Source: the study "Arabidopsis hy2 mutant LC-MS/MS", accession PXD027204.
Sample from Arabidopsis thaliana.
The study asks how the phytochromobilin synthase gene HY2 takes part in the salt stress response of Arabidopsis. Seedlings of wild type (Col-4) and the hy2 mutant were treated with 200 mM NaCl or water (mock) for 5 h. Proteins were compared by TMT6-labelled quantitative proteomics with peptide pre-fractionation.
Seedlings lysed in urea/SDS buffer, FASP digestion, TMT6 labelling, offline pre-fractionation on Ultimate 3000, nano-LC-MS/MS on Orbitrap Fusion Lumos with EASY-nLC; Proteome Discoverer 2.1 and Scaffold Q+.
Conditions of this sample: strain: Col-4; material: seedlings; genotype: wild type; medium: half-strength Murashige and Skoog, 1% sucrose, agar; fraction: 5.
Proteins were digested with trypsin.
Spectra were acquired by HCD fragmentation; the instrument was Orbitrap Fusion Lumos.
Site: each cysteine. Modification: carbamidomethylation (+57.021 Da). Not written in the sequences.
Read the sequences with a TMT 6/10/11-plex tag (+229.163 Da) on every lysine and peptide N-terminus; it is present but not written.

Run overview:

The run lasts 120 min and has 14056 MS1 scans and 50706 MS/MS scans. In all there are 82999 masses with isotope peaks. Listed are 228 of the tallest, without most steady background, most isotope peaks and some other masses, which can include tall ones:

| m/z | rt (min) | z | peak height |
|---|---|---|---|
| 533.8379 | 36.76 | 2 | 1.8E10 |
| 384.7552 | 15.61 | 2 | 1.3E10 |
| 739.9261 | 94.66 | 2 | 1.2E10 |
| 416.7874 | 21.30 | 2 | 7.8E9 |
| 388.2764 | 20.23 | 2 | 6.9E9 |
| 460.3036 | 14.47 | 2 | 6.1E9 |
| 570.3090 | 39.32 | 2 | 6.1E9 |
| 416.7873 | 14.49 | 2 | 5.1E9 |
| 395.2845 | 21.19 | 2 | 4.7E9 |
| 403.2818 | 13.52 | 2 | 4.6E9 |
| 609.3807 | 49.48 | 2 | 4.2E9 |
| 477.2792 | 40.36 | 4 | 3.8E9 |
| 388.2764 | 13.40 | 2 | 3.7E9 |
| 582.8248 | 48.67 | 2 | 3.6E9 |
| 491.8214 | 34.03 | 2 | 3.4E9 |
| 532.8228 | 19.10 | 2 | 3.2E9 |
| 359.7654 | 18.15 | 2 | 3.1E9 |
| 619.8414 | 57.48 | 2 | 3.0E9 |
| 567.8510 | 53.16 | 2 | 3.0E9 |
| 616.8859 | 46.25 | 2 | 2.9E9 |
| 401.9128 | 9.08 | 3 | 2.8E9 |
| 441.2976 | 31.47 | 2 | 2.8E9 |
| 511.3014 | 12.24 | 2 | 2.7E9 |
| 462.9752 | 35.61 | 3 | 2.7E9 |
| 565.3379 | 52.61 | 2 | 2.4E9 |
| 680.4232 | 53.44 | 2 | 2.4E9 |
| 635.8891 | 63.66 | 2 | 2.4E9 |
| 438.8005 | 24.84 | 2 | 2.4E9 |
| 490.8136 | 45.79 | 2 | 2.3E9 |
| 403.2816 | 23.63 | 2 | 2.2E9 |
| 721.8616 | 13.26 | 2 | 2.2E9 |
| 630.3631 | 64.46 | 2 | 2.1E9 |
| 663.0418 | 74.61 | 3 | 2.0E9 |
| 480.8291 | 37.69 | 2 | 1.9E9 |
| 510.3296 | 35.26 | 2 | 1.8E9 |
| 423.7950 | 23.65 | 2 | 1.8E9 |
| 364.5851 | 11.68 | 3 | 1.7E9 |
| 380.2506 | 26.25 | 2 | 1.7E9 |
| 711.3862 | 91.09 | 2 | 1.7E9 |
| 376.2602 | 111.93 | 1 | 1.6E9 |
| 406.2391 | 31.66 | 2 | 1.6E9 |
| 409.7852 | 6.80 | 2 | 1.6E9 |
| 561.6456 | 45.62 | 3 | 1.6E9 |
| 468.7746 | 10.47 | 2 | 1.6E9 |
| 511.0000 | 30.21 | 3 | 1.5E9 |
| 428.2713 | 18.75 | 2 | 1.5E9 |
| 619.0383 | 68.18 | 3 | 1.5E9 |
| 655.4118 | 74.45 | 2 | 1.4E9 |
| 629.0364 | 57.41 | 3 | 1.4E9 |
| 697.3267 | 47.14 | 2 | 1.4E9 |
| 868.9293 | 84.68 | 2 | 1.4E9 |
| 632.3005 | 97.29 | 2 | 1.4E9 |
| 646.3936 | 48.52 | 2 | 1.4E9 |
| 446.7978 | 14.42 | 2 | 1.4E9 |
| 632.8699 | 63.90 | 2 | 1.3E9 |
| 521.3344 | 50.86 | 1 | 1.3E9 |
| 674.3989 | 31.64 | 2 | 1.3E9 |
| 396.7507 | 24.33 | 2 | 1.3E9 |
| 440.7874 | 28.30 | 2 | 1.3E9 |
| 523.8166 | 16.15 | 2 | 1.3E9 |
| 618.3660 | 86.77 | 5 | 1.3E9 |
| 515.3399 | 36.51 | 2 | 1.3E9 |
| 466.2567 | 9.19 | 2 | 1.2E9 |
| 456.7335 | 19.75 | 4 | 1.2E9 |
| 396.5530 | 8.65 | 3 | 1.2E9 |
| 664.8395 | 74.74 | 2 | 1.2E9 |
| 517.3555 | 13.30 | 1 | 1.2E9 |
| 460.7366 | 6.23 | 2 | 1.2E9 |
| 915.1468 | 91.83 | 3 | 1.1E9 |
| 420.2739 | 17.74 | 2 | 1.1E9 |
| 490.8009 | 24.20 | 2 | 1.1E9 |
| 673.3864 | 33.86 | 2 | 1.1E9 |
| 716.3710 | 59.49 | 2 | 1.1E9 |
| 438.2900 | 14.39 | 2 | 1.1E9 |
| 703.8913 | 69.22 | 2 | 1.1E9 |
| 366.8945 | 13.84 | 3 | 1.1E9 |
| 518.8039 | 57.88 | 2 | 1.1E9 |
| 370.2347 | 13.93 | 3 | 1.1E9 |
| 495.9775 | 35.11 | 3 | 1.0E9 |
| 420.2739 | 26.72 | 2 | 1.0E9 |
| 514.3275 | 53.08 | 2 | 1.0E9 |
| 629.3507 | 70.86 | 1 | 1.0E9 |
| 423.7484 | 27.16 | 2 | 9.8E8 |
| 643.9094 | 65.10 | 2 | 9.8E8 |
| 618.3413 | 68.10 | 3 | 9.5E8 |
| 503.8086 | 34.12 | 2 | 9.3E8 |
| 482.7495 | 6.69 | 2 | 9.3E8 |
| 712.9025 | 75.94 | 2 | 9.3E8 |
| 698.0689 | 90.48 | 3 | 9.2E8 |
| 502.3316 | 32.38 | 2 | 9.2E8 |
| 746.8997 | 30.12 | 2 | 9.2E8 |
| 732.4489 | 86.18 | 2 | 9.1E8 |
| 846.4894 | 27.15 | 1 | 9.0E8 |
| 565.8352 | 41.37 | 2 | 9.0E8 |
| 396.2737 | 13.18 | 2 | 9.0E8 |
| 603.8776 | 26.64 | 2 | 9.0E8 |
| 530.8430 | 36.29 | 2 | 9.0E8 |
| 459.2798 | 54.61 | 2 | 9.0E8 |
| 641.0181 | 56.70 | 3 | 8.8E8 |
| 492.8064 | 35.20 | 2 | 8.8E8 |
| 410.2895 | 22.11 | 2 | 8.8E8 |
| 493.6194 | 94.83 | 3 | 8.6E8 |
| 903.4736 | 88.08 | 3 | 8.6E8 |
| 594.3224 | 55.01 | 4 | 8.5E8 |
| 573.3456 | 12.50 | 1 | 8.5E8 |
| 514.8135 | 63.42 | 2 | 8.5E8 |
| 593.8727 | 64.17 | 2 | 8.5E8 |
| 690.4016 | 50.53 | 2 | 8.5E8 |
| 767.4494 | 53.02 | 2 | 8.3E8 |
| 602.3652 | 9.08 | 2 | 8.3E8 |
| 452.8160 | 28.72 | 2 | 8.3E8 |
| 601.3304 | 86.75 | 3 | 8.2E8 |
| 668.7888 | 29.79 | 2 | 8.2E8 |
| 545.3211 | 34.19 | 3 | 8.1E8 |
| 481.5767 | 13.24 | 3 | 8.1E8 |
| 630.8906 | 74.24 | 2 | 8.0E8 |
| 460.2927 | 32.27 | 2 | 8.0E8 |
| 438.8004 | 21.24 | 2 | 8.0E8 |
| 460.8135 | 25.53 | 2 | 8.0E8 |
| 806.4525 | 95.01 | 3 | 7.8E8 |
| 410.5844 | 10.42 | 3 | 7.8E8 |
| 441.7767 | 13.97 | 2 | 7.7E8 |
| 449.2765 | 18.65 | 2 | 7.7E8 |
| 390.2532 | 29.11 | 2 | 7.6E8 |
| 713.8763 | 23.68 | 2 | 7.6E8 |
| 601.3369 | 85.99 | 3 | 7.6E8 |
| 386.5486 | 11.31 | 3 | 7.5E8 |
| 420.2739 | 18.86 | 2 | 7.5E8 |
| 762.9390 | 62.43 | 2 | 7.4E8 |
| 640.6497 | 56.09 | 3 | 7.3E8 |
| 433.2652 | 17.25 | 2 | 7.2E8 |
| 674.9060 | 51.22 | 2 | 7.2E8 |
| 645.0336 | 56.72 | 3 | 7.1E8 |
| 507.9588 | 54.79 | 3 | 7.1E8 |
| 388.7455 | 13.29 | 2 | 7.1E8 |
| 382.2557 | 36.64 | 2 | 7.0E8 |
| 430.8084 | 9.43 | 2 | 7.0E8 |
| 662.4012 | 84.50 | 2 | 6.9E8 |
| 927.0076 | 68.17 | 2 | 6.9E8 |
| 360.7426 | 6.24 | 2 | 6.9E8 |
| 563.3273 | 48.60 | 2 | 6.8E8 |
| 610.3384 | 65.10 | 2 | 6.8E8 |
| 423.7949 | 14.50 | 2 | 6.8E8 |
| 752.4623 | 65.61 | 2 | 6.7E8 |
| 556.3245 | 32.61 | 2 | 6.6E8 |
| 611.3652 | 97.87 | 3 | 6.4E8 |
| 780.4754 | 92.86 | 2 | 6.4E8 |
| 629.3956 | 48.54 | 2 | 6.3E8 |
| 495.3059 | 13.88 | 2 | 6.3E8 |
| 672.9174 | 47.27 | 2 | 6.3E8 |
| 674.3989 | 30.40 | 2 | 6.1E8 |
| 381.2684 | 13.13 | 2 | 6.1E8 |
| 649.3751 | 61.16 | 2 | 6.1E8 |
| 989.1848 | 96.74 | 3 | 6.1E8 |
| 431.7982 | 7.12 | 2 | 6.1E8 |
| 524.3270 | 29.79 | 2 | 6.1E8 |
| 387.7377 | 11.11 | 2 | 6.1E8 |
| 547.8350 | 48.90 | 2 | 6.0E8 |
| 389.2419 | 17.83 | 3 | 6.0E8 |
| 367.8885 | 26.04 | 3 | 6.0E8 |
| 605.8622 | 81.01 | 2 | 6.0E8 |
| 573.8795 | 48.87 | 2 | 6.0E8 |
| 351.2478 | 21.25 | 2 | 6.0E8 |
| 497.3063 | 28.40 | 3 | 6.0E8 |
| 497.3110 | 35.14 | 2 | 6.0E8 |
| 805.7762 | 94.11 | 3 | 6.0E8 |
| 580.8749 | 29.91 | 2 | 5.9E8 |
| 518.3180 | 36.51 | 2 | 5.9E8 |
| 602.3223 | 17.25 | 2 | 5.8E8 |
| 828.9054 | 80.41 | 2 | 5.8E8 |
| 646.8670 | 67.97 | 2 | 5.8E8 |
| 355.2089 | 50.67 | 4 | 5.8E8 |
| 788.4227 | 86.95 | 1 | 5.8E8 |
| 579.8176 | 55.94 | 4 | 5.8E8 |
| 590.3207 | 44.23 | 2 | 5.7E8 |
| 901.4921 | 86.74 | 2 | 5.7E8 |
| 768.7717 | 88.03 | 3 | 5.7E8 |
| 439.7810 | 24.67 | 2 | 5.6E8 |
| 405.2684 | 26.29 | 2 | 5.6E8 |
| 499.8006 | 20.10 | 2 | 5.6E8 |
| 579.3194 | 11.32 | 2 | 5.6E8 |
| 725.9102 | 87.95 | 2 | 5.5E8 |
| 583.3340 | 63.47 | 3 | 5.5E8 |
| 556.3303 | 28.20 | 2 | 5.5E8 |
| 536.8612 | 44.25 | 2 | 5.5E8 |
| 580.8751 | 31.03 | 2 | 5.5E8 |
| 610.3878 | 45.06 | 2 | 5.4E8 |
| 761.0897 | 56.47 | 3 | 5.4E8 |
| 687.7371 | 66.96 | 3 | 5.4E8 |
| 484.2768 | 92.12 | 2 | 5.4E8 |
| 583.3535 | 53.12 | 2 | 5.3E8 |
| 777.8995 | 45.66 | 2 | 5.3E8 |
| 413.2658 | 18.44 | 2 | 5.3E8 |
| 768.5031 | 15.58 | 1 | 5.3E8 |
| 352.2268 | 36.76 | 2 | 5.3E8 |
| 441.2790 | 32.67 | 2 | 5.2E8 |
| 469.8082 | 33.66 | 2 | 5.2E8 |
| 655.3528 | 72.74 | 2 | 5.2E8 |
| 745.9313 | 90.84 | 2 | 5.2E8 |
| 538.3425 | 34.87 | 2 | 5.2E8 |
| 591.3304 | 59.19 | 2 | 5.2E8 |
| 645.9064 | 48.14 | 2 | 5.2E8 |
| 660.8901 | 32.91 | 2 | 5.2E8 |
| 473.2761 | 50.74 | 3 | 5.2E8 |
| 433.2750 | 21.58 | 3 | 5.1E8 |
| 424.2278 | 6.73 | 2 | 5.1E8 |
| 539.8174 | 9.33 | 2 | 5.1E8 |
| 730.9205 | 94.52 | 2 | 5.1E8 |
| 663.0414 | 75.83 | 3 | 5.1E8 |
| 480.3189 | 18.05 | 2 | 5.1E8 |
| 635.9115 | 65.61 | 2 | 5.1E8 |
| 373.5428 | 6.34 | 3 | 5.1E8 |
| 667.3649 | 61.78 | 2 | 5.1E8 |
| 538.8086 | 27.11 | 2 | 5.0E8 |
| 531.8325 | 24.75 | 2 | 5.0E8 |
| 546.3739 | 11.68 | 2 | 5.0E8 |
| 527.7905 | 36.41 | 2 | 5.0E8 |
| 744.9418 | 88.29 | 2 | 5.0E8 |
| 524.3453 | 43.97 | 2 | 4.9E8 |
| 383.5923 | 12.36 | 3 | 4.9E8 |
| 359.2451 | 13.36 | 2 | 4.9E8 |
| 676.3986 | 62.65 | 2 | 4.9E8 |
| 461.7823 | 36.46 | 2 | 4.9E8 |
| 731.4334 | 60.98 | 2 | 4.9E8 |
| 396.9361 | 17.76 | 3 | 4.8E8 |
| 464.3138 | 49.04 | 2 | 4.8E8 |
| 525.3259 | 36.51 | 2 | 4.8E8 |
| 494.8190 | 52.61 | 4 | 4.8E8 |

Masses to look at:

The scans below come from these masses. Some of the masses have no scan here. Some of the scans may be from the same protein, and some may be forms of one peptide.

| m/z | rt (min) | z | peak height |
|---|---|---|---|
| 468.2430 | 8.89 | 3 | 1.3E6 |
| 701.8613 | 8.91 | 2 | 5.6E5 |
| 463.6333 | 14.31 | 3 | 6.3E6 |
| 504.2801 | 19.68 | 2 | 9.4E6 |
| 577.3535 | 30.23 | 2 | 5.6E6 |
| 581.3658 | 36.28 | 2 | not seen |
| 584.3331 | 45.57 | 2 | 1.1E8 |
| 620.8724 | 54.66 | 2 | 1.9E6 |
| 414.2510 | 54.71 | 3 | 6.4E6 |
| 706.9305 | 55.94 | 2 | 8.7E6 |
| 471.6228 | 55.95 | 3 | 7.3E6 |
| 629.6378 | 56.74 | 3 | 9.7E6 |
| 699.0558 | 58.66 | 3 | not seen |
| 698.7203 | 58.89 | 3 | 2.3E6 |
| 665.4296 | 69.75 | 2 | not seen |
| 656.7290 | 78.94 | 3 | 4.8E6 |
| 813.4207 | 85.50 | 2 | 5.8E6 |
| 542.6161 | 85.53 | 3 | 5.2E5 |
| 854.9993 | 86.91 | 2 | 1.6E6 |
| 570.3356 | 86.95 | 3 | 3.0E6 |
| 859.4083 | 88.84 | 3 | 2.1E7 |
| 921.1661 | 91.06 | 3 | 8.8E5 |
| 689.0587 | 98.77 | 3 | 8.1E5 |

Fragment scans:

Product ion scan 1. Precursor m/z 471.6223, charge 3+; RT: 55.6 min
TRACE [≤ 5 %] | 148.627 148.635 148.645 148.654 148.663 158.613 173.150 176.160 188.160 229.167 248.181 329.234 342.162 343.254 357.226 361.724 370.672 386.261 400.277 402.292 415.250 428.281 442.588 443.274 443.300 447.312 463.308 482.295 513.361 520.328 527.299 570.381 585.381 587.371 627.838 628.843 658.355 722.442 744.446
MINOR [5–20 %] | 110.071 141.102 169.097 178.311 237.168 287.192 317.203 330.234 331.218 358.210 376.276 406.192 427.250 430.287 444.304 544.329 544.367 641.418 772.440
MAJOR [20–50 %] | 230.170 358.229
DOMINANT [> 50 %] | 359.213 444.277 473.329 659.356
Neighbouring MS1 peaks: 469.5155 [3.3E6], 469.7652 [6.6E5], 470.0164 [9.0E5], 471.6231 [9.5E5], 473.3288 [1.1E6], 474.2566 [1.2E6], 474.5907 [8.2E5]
Marked peaks: 230.17 [cleaved tag], 237.17 [y2(2+)], 317.20 [b1], 376.28 [y1], 402.29 [a2], 430.29 [b2], 473.33 [y2], 527.30 [b3-17], 544.33 [b3], 544.37 [y3], 641.42 [y4], 659.36 [b4], 744.45 [a5], 772.44 [b5]
Possible sequences:
1. SLNDLPAPK 0.99
From: SNW/SKI-interacting protein (SKIP, O80653)

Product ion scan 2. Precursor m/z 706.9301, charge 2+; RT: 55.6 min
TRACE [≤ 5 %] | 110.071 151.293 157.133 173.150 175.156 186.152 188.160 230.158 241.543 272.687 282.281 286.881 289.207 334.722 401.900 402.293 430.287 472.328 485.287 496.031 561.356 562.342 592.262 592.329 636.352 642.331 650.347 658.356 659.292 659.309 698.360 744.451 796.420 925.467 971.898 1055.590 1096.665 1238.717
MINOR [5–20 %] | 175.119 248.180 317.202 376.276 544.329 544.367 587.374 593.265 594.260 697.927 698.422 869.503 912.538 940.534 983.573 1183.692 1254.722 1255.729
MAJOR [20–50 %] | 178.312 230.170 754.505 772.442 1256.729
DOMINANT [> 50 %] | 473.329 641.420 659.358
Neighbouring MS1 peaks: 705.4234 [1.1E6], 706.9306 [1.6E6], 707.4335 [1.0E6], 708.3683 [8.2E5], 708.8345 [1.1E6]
Same neutral mass as scan 1, at another charge and at about the same time. Shared peaks include that scan's b2, b3, b4, b5, y1, y2, y3 and y4.
Marked peaks: 230.17 [cleaved tag], 289.21 [a1], 317.20 [b1], 376.28 [y1], 402.29 [a2], 430.29 [b2], 473.33 [y2], 544.33 [b3], 544.37 [y3], 641.42 [y4], 642.33 [b4-17], 659.36 [b4], 697.93 [precursor-18(2+)], 698.42 [precursor-17(2+)], 744.45 [a5], 754.51 [y5], 772.44 [b5], 869.50 [b6], 912.54 [a7], 940.53 [b7], 983.57 [y7], 1096.67 [y8]
Possible sequences:
1. SLNDLPAPK 0.99
From: SNW/SKI-interacting protein (SKIP, O80653)

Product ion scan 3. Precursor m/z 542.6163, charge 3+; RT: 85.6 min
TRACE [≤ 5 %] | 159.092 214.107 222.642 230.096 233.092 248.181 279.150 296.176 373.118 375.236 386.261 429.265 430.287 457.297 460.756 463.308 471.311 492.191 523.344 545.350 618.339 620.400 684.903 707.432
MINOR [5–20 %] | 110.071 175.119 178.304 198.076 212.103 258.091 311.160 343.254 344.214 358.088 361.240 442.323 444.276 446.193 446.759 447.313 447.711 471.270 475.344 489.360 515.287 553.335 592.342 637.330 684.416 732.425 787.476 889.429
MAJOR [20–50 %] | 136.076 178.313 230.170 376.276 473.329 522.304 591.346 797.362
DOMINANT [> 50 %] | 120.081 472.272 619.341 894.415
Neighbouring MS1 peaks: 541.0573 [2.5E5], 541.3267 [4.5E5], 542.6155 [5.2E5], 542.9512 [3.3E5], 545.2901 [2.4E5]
Marked peaks: 120.08 [imm F], 175.12 [y1], 230.10 [PC-28 internal], 230.17 [cleaved tag], 258.09 [PC internal], 344.21 [b1], 373.12 [PCD internal], 375.24 [y3], 444.28 [a2], 447.71 [y7(2+)], 472.27 [b2], 522.30 [y4], 591.35 [a3], 619.34 [b3], 637.33 [y5], 732.43 [b4], 797.36 [y6], 894.42 [y7]
Possible sequences:
1. NQFIPCDFSIR 0.99
From: Nardilysin-like (At1g06900, F4HNU6)

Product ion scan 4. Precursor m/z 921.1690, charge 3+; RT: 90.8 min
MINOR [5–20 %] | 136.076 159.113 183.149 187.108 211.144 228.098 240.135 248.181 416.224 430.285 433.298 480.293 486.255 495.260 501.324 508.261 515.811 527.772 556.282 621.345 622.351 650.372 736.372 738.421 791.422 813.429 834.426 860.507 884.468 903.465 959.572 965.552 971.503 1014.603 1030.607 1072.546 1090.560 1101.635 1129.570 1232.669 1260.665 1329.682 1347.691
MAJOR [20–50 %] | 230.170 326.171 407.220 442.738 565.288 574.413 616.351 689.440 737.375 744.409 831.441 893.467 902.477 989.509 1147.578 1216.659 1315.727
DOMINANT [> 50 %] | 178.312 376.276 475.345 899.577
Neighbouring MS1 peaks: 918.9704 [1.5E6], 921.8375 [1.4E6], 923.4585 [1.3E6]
Marked peaks: 159.11 [SV-28 internal], 183.15 [PI-28 internal], 187.11 [SV internal], 211.14 [PI internal], 230.17 [cleaved tag], 326.17 [DPI internal], 376.28 [y1], 430.29 [b2], 475.35 [y2], 501.32 [b3], 574.41 [y3], 616.35 [b4], 689.44 [y4], 744.41 [b5], 813.43 [b6-18], 831.44 [b6], 884.47 [b7-18], 899.58 [y6], 902.48 [b7], 971.50 [b8-18], 989.51 [b8], 1014.60 [y7], 1072.55 [b9-18], 1090.56 [b9], 1101.64 [y8], 1129.57 [b10-18], 1147.58 [b10], 1216.66 [y9], 1232.67 [a11], 1260.67 [b11], 1315.73 [y10], 1329.68 [b12-18], 1347.69 [b12]
Possible sequences:
1. SLADQSASTGISVVDSDPIDVVK 0.99
From: Probable inactive shikimate kinase like 1, chloroplastic (SKL1, Q9LW20)

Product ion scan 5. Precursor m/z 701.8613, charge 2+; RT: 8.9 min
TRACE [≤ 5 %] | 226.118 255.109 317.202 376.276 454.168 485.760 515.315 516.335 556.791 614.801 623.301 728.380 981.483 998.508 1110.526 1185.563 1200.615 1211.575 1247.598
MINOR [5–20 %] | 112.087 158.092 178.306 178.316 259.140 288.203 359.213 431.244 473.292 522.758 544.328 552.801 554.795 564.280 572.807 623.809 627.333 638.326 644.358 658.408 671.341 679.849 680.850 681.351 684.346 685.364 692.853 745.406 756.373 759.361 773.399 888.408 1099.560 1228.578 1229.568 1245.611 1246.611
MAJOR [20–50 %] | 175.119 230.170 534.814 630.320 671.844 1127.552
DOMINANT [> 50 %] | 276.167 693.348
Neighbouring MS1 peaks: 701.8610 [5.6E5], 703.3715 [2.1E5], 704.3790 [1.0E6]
Marked peaks: 112.09 [imm R-17], 158.09 [y1-17], 175.12 [y1], 226.12 [PQ internal], 230.17 [cleaved tag], 259.14 [y2-17], 276.17 [y2], 359.21 [b1], 515.32 [b2], 522.76 [y8(2+)], 564.28 [b7(2+)], 614.80 [b8(2+)], 627.33 [b3-17], 630.32 [y5], 644.36 [b3], 692.85 [precursor-18(2+)], 693.35 [precursor-17(2+)], 745.41 [a4], 756.37 [b4-17], 759.36 [y6], 773.40 [b4], 888.41 [y7], 981.48 [b6-17], 998.51 [b6], 1099.56 [a7], 1110.53 [b7-17], 1127.55 [b7], 1211.58 [b8-17]
Possible sequences:
1. EREEPQETR 0.99
From: SNW/SKI-interacting protein (SKIP, O80653)

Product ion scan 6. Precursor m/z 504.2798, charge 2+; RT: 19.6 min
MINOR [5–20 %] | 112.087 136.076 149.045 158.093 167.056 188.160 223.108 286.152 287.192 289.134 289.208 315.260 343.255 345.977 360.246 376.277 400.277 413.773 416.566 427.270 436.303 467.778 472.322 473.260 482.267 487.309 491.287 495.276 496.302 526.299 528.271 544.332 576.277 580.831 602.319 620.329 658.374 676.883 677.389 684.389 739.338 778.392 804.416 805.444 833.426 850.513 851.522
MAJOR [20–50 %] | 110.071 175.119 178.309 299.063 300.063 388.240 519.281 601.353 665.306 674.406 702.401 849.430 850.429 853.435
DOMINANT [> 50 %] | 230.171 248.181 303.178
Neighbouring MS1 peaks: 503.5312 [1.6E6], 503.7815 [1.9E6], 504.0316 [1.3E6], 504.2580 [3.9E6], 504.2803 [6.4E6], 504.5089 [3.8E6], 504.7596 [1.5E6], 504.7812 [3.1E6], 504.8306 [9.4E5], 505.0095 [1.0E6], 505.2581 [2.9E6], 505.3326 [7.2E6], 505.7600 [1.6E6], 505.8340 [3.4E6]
Marked peaks: 112.09 [imm R-17], 158.09 [y1-17], 175.12 [y1], 230.17 [cleaved tag], 289.13 [y2-17], 315.26 [a1], 343.26 [b1], 400.28 [b2], 487.31 [b3], 495.28 [precursor-18(2+)], 544.33 [b4], 601.35 [b5], 665.31 [y7], 674.41 [a6], 684.39 [b6-18], 702.40 [b6]
Possible sequences:
1. IGSGGTMR 0.99
From: SNW/SKI-interacting protein (SKIP, O80653)

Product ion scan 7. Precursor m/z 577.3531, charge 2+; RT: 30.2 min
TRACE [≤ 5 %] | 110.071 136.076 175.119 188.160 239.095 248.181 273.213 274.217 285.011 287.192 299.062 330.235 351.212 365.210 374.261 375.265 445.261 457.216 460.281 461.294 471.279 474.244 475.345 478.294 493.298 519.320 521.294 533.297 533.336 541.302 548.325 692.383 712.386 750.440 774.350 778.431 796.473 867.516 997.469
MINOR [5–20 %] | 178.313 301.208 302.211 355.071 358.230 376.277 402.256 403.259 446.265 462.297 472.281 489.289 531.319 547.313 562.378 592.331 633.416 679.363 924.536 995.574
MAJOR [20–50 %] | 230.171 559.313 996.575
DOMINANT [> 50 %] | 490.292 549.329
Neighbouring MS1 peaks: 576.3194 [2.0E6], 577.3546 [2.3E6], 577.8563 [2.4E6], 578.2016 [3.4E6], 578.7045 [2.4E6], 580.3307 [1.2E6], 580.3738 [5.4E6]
Marked peaks: 136.08 [imm Y], 230.17 [cleaved tag], 287.19 [b1], 330.24 [a2], 358.23 [b2], 376.28 [y1], 475.35 [y2], 493.30 [a3], 521.29 [b3], 562.38 [y3], 592.33 [b4], 633.42 [y4], 679.36 [b5], 750.44 [a6], 778.43 [b6], 796.47 [y5], 867.52 [y6]
Possible sequences:
1. GAYASVK 0.90
From: Nardilysin-like (At1g06900, F4HNU6)

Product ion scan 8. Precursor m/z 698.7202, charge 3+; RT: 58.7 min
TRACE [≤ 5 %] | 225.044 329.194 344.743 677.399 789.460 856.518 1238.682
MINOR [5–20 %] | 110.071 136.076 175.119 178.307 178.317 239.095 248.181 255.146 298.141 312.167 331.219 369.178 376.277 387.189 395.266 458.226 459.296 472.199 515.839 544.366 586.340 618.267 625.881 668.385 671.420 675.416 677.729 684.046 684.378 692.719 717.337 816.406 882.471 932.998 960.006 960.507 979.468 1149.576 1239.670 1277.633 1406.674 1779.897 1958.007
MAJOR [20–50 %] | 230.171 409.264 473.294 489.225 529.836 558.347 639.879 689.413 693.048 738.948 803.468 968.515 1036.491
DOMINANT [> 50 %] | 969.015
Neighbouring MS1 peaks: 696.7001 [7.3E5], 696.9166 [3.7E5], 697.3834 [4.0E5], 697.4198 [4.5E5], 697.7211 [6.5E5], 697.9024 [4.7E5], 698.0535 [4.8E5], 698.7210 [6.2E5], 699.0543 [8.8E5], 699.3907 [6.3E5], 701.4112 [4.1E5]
Marked peaks: 136.08 [imm Y], 175.12 [y1], 230.17 [cleaved tag], 255.15 [y2-17], 312.17 [y3-17], 329.19 [y3], 331.22 [b1], 344.74 [b2(2+)], 409.26 [b3(2+)], 472.20 [y4-17], 473.29 [b4(2+)], 489.23 [y4], 529.84 [b5(2+)], 558.35 [b6(2+)], 618.27 [y5], 639.88 [b7(2+)], 689.41 [b8(2+)], 692.72 [precursor-18(3+)], 693.05 [precursor-17(3+)], 717.34 [y6], 738.95 [b9(2+)], 803.47 [b10(2+)], 816.41 [y7], 882.47 [y13(2+)], 979.47 [y8], 1036.49 [y9], 1149.58 [y10], 1277.63 [y11], 1406.67 [y12]
Possible sequences:
1. TKEQLGYVVECGPR 0.99
From: Nardilysin-like (At1g06900, F4HNU6)

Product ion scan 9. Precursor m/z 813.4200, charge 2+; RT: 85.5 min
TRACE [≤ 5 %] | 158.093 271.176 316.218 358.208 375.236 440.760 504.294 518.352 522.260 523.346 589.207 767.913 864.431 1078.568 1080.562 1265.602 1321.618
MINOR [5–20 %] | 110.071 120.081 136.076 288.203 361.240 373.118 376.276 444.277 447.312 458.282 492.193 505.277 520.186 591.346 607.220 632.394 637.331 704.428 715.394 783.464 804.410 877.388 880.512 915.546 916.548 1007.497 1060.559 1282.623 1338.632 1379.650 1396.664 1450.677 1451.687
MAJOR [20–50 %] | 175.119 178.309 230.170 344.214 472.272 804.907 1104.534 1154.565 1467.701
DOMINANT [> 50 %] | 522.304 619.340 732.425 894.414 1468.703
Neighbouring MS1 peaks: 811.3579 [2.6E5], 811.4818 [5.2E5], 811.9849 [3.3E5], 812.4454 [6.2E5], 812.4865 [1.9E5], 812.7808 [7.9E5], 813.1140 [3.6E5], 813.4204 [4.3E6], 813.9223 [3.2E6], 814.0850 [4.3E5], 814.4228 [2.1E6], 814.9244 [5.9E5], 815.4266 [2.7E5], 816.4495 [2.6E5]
Same neutral mass as scan 3, at another charge and at about the same time. The peaks in common include that scan's b2, b3, b4, y1, y3, y4, y5 and y7.
Marked peaks: 120.08 [imm F], 158.09 [y1-17], 175.12 [y1], 230.17 [cleaved tag], 271.18 [y2-17], 288.20 [y2], 316.22 [a1], 344.21 [b1], 358.21 [y3-17], 373.12 [PCD internal], 375.24 [y3], 444.28 [a2], 472.27 [b2], 504.29 [y4-18], 505.28 [y4-17], 520.19 [PCDF internal], 522.30 [y4], 591.35 [a3], 607.22 [PCDFS internal], 619.34 [b3], 637.33 [y5], 704.43 [a4], 715.39 [b4-17], 732.43 [b4], 804.41 [precursor-18(2+)], 804.91 [precursor-17(2+)], 877.39 [y7-17], 894.41 [y7], 1007.50 [y8], 1104.53 [b7], 1154.57 [y9], 1265.60 [y10-17], 1282.62 [y10], 1321.62 [b9-17], 1338.63 [b9]
Possible sequences:
1. NQFIPCDFSIR 0.99
From: Nardilysin-like (At1g06900, F4HNU6)

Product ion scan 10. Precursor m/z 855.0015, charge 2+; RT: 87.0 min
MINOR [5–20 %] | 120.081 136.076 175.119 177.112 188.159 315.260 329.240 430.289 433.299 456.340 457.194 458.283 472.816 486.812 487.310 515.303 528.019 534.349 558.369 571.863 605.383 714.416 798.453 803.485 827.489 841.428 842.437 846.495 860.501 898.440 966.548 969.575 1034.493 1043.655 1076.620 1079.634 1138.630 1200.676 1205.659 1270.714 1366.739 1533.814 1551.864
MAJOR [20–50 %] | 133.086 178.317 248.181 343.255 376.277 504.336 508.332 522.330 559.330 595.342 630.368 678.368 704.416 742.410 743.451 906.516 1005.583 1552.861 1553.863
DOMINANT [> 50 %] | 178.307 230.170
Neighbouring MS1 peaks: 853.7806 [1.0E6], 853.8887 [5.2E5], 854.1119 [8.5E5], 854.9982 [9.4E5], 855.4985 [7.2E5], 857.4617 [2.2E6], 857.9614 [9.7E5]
Marked peaks: 136.08 [imm Y], 230.17 [cleaved tag], 315.26 [a1], 343.26 [b1], 376.28 [y1], 430.29 [b2], 487.31 [y2-17], 504.34 [y2], 559.33 [b3], 630.37 [b4], 704.42 [y4], 743.45 [b5], 803.49 [y5], 906.52 [b6], 966.55 [y6], 1005.58 [b7], 1076.62 [b8], 1079.63 [y7], 1205.66 [b9], 1366.74 [y10]
Possible sequences:
1. LSEALYVAEQK 0.99
From: SNW/SKI-interacting protein (SKIP, O80653)

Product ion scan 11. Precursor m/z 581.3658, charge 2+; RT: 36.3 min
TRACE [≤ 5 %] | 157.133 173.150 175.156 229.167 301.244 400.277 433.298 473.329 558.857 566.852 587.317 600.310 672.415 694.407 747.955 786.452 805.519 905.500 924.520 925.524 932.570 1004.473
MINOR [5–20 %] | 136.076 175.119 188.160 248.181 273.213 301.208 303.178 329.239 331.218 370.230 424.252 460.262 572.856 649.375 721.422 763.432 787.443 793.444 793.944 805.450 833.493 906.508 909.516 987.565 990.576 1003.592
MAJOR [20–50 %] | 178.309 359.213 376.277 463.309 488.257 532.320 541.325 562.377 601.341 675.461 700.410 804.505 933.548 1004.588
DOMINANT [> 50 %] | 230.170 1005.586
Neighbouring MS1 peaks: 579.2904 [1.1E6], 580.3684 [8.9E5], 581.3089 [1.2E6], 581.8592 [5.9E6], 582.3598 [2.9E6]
Marked peaks: no ion series assigned
Possible sequences: not identified

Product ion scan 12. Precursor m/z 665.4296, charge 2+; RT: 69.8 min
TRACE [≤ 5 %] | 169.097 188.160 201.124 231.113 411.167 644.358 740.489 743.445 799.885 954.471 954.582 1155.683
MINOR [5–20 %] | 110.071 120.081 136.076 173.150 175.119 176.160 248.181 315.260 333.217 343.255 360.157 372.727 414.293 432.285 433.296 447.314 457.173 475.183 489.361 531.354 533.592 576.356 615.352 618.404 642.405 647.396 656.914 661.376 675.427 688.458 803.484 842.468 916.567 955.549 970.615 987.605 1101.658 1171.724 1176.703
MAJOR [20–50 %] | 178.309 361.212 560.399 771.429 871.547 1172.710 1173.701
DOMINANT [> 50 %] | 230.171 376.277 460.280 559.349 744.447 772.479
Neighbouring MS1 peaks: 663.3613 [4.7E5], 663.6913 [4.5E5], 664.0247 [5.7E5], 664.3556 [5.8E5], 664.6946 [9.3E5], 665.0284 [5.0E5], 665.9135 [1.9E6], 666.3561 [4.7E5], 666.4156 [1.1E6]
Marked peaks: 230.17 [cleaved tag], 315.26 [a1], 343.26 [b1], 376.28 [y1], 414.29 [b2], 489.36 [y2], 560.40 [y3], 642.41 [b4], 656.91 [precursor-17(2+)], 688.46 [y4], 803.48 [y5], 916.57 [y6], 954.58 [b7], 987.61 [y7]
Possible sequences:
1. LAIDQALK 0.99
From: hypothetical protein (AT9943_LOCUS8958, A0A7G2ECI9)
Probable second peptide in the scan: MVVPDALK (2+), giving 460.28 [b2], 559.35 [b3], 675.43 [y4], 771.43 [b5], 772.48 [y5], 842.47 [b6], 871.55 [y6], 955.55 [b7], 970.62 [y7]

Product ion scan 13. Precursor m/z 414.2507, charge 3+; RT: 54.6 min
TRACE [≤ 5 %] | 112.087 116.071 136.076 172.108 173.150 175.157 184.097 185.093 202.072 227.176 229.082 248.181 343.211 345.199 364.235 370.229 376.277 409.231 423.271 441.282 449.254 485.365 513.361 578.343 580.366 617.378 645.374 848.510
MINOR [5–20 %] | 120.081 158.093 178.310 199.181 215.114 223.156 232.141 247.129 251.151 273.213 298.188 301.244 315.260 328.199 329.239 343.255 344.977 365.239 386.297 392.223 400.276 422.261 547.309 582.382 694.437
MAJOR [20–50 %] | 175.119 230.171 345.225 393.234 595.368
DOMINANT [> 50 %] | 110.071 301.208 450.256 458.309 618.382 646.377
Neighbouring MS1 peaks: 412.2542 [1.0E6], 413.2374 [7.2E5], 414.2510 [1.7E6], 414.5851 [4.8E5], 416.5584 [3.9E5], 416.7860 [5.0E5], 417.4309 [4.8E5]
Marked peaks: 110.07 [imm H], 112.09 [imm R-17], 136.08 [imm Y], 158.09 [y1-17], 175.12 [y1], 199.18 [LL-28 internal], 215.11 [y2-17], 223.16 [HL-28 internal], 227.18 [LL internal], 230.17 [cleaved tag], 232.14 [y2], 251.15 [HL internal], 298.19 [y5(2+)], 328.20 [y3-17], 345.23 [y3], 364.24 [HLL internal], 365.24 [a1], 392.22 [b5(2+)], 393.23 [b1], 422.26 [a2], 441.28 [y4-17], 450.26 [b2], 458.31 [y4], 547.31 [b3], 578.34 [y5-17], 595.37 [y5], 617.38 [PVHLLG internal], 618.38 [a4], 646.38 [b4], 694.44 [y6], 848.51 [y8]
Possible sequences:
1. YGPVHLLGR 0.99
From: Nardilysin-like (At1g06900, F4HNU6)

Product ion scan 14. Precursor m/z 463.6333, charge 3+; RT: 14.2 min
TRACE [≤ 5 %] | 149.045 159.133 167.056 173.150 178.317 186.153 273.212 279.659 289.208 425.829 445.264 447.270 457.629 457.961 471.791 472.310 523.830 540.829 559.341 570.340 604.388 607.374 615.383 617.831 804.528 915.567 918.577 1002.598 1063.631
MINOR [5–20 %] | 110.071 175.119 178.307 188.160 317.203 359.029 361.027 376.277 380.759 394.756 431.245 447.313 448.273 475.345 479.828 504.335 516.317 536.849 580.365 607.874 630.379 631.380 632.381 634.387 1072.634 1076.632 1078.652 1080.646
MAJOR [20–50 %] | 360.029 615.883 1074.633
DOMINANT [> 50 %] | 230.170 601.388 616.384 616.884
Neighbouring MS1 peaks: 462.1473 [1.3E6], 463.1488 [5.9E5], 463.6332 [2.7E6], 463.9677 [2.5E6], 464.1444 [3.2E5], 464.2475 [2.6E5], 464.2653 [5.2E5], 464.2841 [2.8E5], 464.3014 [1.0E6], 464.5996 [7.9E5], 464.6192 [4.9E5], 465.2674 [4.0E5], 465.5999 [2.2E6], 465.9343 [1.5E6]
Marked peaks: 230.17 [cleaved tag], 289.21 [a1], 317.20 [b1], 376.28 [y1], 394.76 [b3(2+)], 431.25 [b2], 447.31 [y2], 457.63 [precursor-18(3+)], 457.96 [precursor-17(3+)], 471.79 [b5(2+)], 479.83 [y5(2+)], 504.34 [y3], 536.85 [y6(2+)], 601.39 [y4]
Possible sequences:
1. SNKPGAK 0.99
From: SNW/SKI-interacting protein (SKIP, O80653)

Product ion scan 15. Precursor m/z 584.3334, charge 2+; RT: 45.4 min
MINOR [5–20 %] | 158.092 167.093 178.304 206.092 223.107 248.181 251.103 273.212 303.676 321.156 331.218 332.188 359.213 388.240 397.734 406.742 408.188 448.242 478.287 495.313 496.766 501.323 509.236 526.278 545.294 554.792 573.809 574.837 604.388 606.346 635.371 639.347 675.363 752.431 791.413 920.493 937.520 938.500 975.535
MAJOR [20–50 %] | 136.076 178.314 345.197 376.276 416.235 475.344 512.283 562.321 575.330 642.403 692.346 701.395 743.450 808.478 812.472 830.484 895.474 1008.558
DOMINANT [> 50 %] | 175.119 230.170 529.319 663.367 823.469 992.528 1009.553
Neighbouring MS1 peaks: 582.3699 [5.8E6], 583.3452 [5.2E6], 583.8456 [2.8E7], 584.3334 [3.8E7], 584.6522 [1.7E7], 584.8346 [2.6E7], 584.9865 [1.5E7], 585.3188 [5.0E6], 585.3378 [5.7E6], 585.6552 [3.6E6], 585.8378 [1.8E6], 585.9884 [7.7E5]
Marked peaks: 136.08 [imm Y], 158.09 [y1-17], 175.12 [y1], 230.17 [cleaved tag], 321.16 [y2-17], 345.20 [b1], 388.24 [a2], 408.19 [y3-17], 416.24 [b2], 501.32 [a3], 509.24 [y4-17], 529.32 [b3], 575.33 [precursor-18(2+)], 639.35 [y5], 642.40 [b4], 743.45 [b5], 752.43 [y6], 812.47 [b6-18], 823.47 [y7], 830.48 [b6], 975.54 [b7-18]
Possible sequences:
1. DAIITSYR 0.99
From: Pyruvate dehydrogenase E1 component subunit alpha-2, mitochondrial (IAR4, Q8H1Y0)

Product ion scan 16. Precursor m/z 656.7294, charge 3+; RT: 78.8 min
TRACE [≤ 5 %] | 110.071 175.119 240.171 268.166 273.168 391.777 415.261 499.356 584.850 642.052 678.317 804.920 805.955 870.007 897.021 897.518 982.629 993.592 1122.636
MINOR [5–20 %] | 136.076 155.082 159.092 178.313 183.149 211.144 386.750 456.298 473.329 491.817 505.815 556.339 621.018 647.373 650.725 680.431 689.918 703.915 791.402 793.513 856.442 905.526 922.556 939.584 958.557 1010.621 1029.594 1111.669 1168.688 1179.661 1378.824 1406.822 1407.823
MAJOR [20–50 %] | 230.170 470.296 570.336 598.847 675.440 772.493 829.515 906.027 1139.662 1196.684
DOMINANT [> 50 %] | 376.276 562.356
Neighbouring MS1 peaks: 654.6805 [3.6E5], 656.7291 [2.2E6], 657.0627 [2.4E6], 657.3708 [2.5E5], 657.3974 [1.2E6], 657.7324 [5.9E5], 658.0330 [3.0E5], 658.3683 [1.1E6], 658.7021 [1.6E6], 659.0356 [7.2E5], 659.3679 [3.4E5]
Marked peaks: 155.08 [GP internal], 159.09 [imm W], 183.15 [PI-28 internal], 211.14 [PI internal], 230.17 [cleaved tag], 268.17 [GPI internal], 273.17 [y2-17(2+)], 376.28 [y1], 386.75 [y4(2+)], 415.26 [y5(2+)], 470.30 [b6(2+)], 499.36 [b2], 505.82 [b7(2+)], 562.36 [y2], 570.34 [b8(2+)], 598.85 [b9(2+)], 647.37 [b10(2+)], 650.73 [precursor-18(3+)], 675.44 [y3], 680.43 [b4-17], 703.92 [b11(2+)], 772.49 [y4], 793.51 [b5-17], 829.52 [y5], 922.56 [b6-17], 939.58 [b6], 958.56 [y6], 982.63 [a7], 993.59 [b7-17], 1010.62 [b7], 1029.59 [y7], 1111.67 [a8], 1122.64 [b8-17], 1139.66 [b8], 1168.69 [a9], 1179.66 [b9-17], 1196.68 [b9], 1378.82 [a11], 1406.82 [b11], 1407.82 [b11 M+1]
Possible sequences:
1. IRPTLEAEGPIWK 0.99
From: Nardilysin-like (At1g06900, F4HNU6)

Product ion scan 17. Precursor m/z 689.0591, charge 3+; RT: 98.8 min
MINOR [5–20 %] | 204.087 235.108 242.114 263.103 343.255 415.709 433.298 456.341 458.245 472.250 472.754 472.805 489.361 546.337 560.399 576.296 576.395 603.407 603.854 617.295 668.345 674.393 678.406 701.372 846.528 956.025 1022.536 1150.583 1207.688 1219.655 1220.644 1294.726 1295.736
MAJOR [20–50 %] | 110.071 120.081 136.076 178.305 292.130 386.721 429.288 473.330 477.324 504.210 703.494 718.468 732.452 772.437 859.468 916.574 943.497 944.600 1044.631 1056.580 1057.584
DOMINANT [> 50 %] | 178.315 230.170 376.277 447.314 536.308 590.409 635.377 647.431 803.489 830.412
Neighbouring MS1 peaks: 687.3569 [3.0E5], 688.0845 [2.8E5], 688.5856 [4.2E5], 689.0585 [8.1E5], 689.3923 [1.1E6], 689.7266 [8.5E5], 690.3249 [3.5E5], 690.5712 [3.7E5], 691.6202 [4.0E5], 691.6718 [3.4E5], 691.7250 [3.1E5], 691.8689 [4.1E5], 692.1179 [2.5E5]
Marked peaks: 136.08 [imm Y], 230.17 [cleaved tag], 376.28 [y1], 447.31 [y2], 560.40 [y3], 647.43 [y4], 674.39 [y10-17(2+)], 701.37 [b4], 718.47 [y5], 830.41 [b5], 846.53 [y6], 943.50 [b6], 1056.58 [b7], 1057.58 [b7 M+1], 1219.66 [b8]
Possible sequences:
1. DELNEIIYQASIAK 0.99
From: Nardilysin-like (At1g06900, F4HNU6)
Probable second peptide in the scan: LLFEALQYSHVCK (3+), giving 456.34 [b2], 536.31 [y2], 603.41 [b3], 635.38 [y3], 732.45 [b4], 772.44 [y4], 803.49 [b5], 859.47 [y5], 916.57 [b6], 1022.54 [y6], 1044.63 [b7], 1150.58 [y7], 1294.73 [b9]

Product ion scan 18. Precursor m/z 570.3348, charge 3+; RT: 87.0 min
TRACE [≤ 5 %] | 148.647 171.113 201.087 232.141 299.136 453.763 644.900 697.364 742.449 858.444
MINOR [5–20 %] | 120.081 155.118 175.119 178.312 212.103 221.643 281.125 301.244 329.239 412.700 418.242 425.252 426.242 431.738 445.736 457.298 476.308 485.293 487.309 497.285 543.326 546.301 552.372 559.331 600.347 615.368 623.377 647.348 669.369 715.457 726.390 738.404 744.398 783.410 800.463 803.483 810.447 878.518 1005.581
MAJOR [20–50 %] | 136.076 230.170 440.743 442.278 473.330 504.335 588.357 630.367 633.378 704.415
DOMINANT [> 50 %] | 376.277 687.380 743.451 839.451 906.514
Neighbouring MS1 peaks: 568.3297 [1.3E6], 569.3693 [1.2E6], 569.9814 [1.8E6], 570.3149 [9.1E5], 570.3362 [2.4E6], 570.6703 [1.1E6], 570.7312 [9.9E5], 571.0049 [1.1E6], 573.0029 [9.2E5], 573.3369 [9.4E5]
The same neutral mass as scan 10, at another charge and at about the same time. Recurring here: that scan's b4, b5, b6, b7, y1, y2, y4 and y5.
Marked peaks: 136.08 [imm Y], 171.11 [VA internal], 201.09 [EA internal], 230.17 [cleaved tag], 376.28 [y1], 487.31 [y2-17], 504.34 [y2], 559.33 [b3], 615.37 [y3-18], 630.37 [b4], 633.38 [y3], 704.42 [y4], 715.46 [a5], 743.45 [b5], 803.48 [y5], 878.52 [a6], 906.51 [b6], 1005.58 [b7]
Possible sequences:
1. LSEALYVAEQK 0.99
From: SNW/SKI-interacting protein (SKIP, O80653)

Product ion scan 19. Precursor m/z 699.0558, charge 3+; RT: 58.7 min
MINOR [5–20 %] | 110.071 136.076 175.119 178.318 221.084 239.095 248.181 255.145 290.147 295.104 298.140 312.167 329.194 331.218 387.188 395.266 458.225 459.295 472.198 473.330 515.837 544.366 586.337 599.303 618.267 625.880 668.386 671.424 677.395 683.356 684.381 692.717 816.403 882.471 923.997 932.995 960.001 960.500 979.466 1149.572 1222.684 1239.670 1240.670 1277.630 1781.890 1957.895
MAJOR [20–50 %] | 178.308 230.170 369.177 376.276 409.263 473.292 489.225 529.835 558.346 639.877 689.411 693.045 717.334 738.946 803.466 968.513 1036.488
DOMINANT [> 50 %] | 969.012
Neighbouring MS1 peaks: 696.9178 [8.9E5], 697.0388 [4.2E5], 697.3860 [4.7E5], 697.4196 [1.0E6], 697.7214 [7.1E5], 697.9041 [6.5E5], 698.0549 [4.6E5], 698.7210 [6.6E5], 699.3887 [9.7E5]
Marked peaks: 136.08 [imm Y], 175.12 [y1], 230.17 [cleaved tag], 255.15 [y2-17], 312.17 [y3-17], 329.19 [y3], 331.22 [b1], 409.26 [b3(2+)], 472.20 [y4-17], 473.29 [b4(2+)], 489.23 [y4], 529.84 [b5(2+)], 558.35 [b6(2+)], 618.27 [y5], 639.88 [b7(2+)], 689.41 [b8(2+)], 692.72 [precursor-18(3+)], 693.05 [precursor-17(3+)], 717.33 [y6], 738.95 [b9(2+)], 803.47 [b10(2+)], 816.40 [y7], 882.47 [y13(2+)], 979.47 [y8], 1036.49 [y9], 1149.57 [y10], 1277.63 [y11]
Possible sequences:
1. TKEQLGYVVECGPR selected as M+1 0.99
From: Nardilysin-like (At1g06900, F4HNU6)

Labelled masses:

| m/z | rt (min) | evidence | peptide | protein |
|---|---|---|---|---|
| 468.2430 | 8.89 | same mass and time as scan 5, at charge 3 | EREEPQETR | SKIP |
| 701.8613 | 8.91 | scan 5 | EREEPQETR | SKIP |
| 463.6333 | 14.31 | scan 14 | SNKPGAK | SKIP |
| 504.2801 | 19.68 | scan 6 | IGSGGTMR | SKIP |
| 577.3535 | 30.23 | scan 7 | GAYASVK | At1g06900 |
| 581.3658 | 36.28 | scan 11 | no label | - |
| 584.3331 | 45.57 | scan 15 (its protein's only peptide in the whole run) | DAIITSYR | IAR4 (rests on one peptide) |
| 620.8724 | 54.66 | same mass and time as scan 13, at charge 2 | YGPVHLLGR | At1g06900 |
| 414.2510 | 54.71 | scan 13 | YGPVHLLGR | At1g06900 |
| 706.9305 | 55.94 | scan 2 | SLNDLPAPK | SKIP |
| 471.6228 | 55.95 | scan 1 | SLNDLPAPK | SKIP |
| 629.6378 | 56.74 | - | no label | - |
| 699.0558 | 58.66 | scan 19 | TKEQLGYVVECGPR selected as M+1 | At1g06900 |
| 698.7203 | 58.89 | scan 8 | TKEQLGYVVECGPR | At1g06900 |
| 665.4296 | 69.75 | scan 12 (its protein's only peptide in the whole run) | LAIDQALK | hypothetical protein (A0A7G2ECI9) (rests on one peptide) |
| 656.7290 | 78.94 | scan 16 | IRPTLEAEGPIWK | At1g06900 |
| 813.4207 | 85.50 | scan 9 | NQFIPCDFSIR | At1g06900 |
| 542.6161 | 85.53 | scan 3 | NQFIPCDFSIR | At1g06900 |
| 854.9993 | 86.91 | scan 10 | LSEALYVAEQK | SKIP |
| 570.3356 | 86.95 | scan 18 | LSEALYVAEQK | SKIP |
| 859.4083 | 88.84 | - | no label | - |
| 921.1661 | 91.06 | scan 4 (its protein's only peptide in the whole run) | SLADQSASTGISVVDSDPIDVVK | SKL1 (rests on one peptide) |
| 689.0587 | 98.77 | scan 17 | DELNEIIYQASIAK | At1g06900 |

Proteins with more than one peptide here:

- Scans 1, 2, 5, 6, 10, 14 and 18: 5 peptides of SNW/SKI-interacting protein (SKIP, O80653). These scans cover residues 3-11, 86-92, 298-308, 383-391 and 576-583 of its 613 residues.
- Scans 3, 7, 8, 9, 13, 16, 17 and 19: 6 peptides of Nardilysin-like (At1g06900, F4HNU6). These scans cover residues 304-316, 552-562, 610-616, 630-643, 853-866 and 883-891 of its 1024 residues.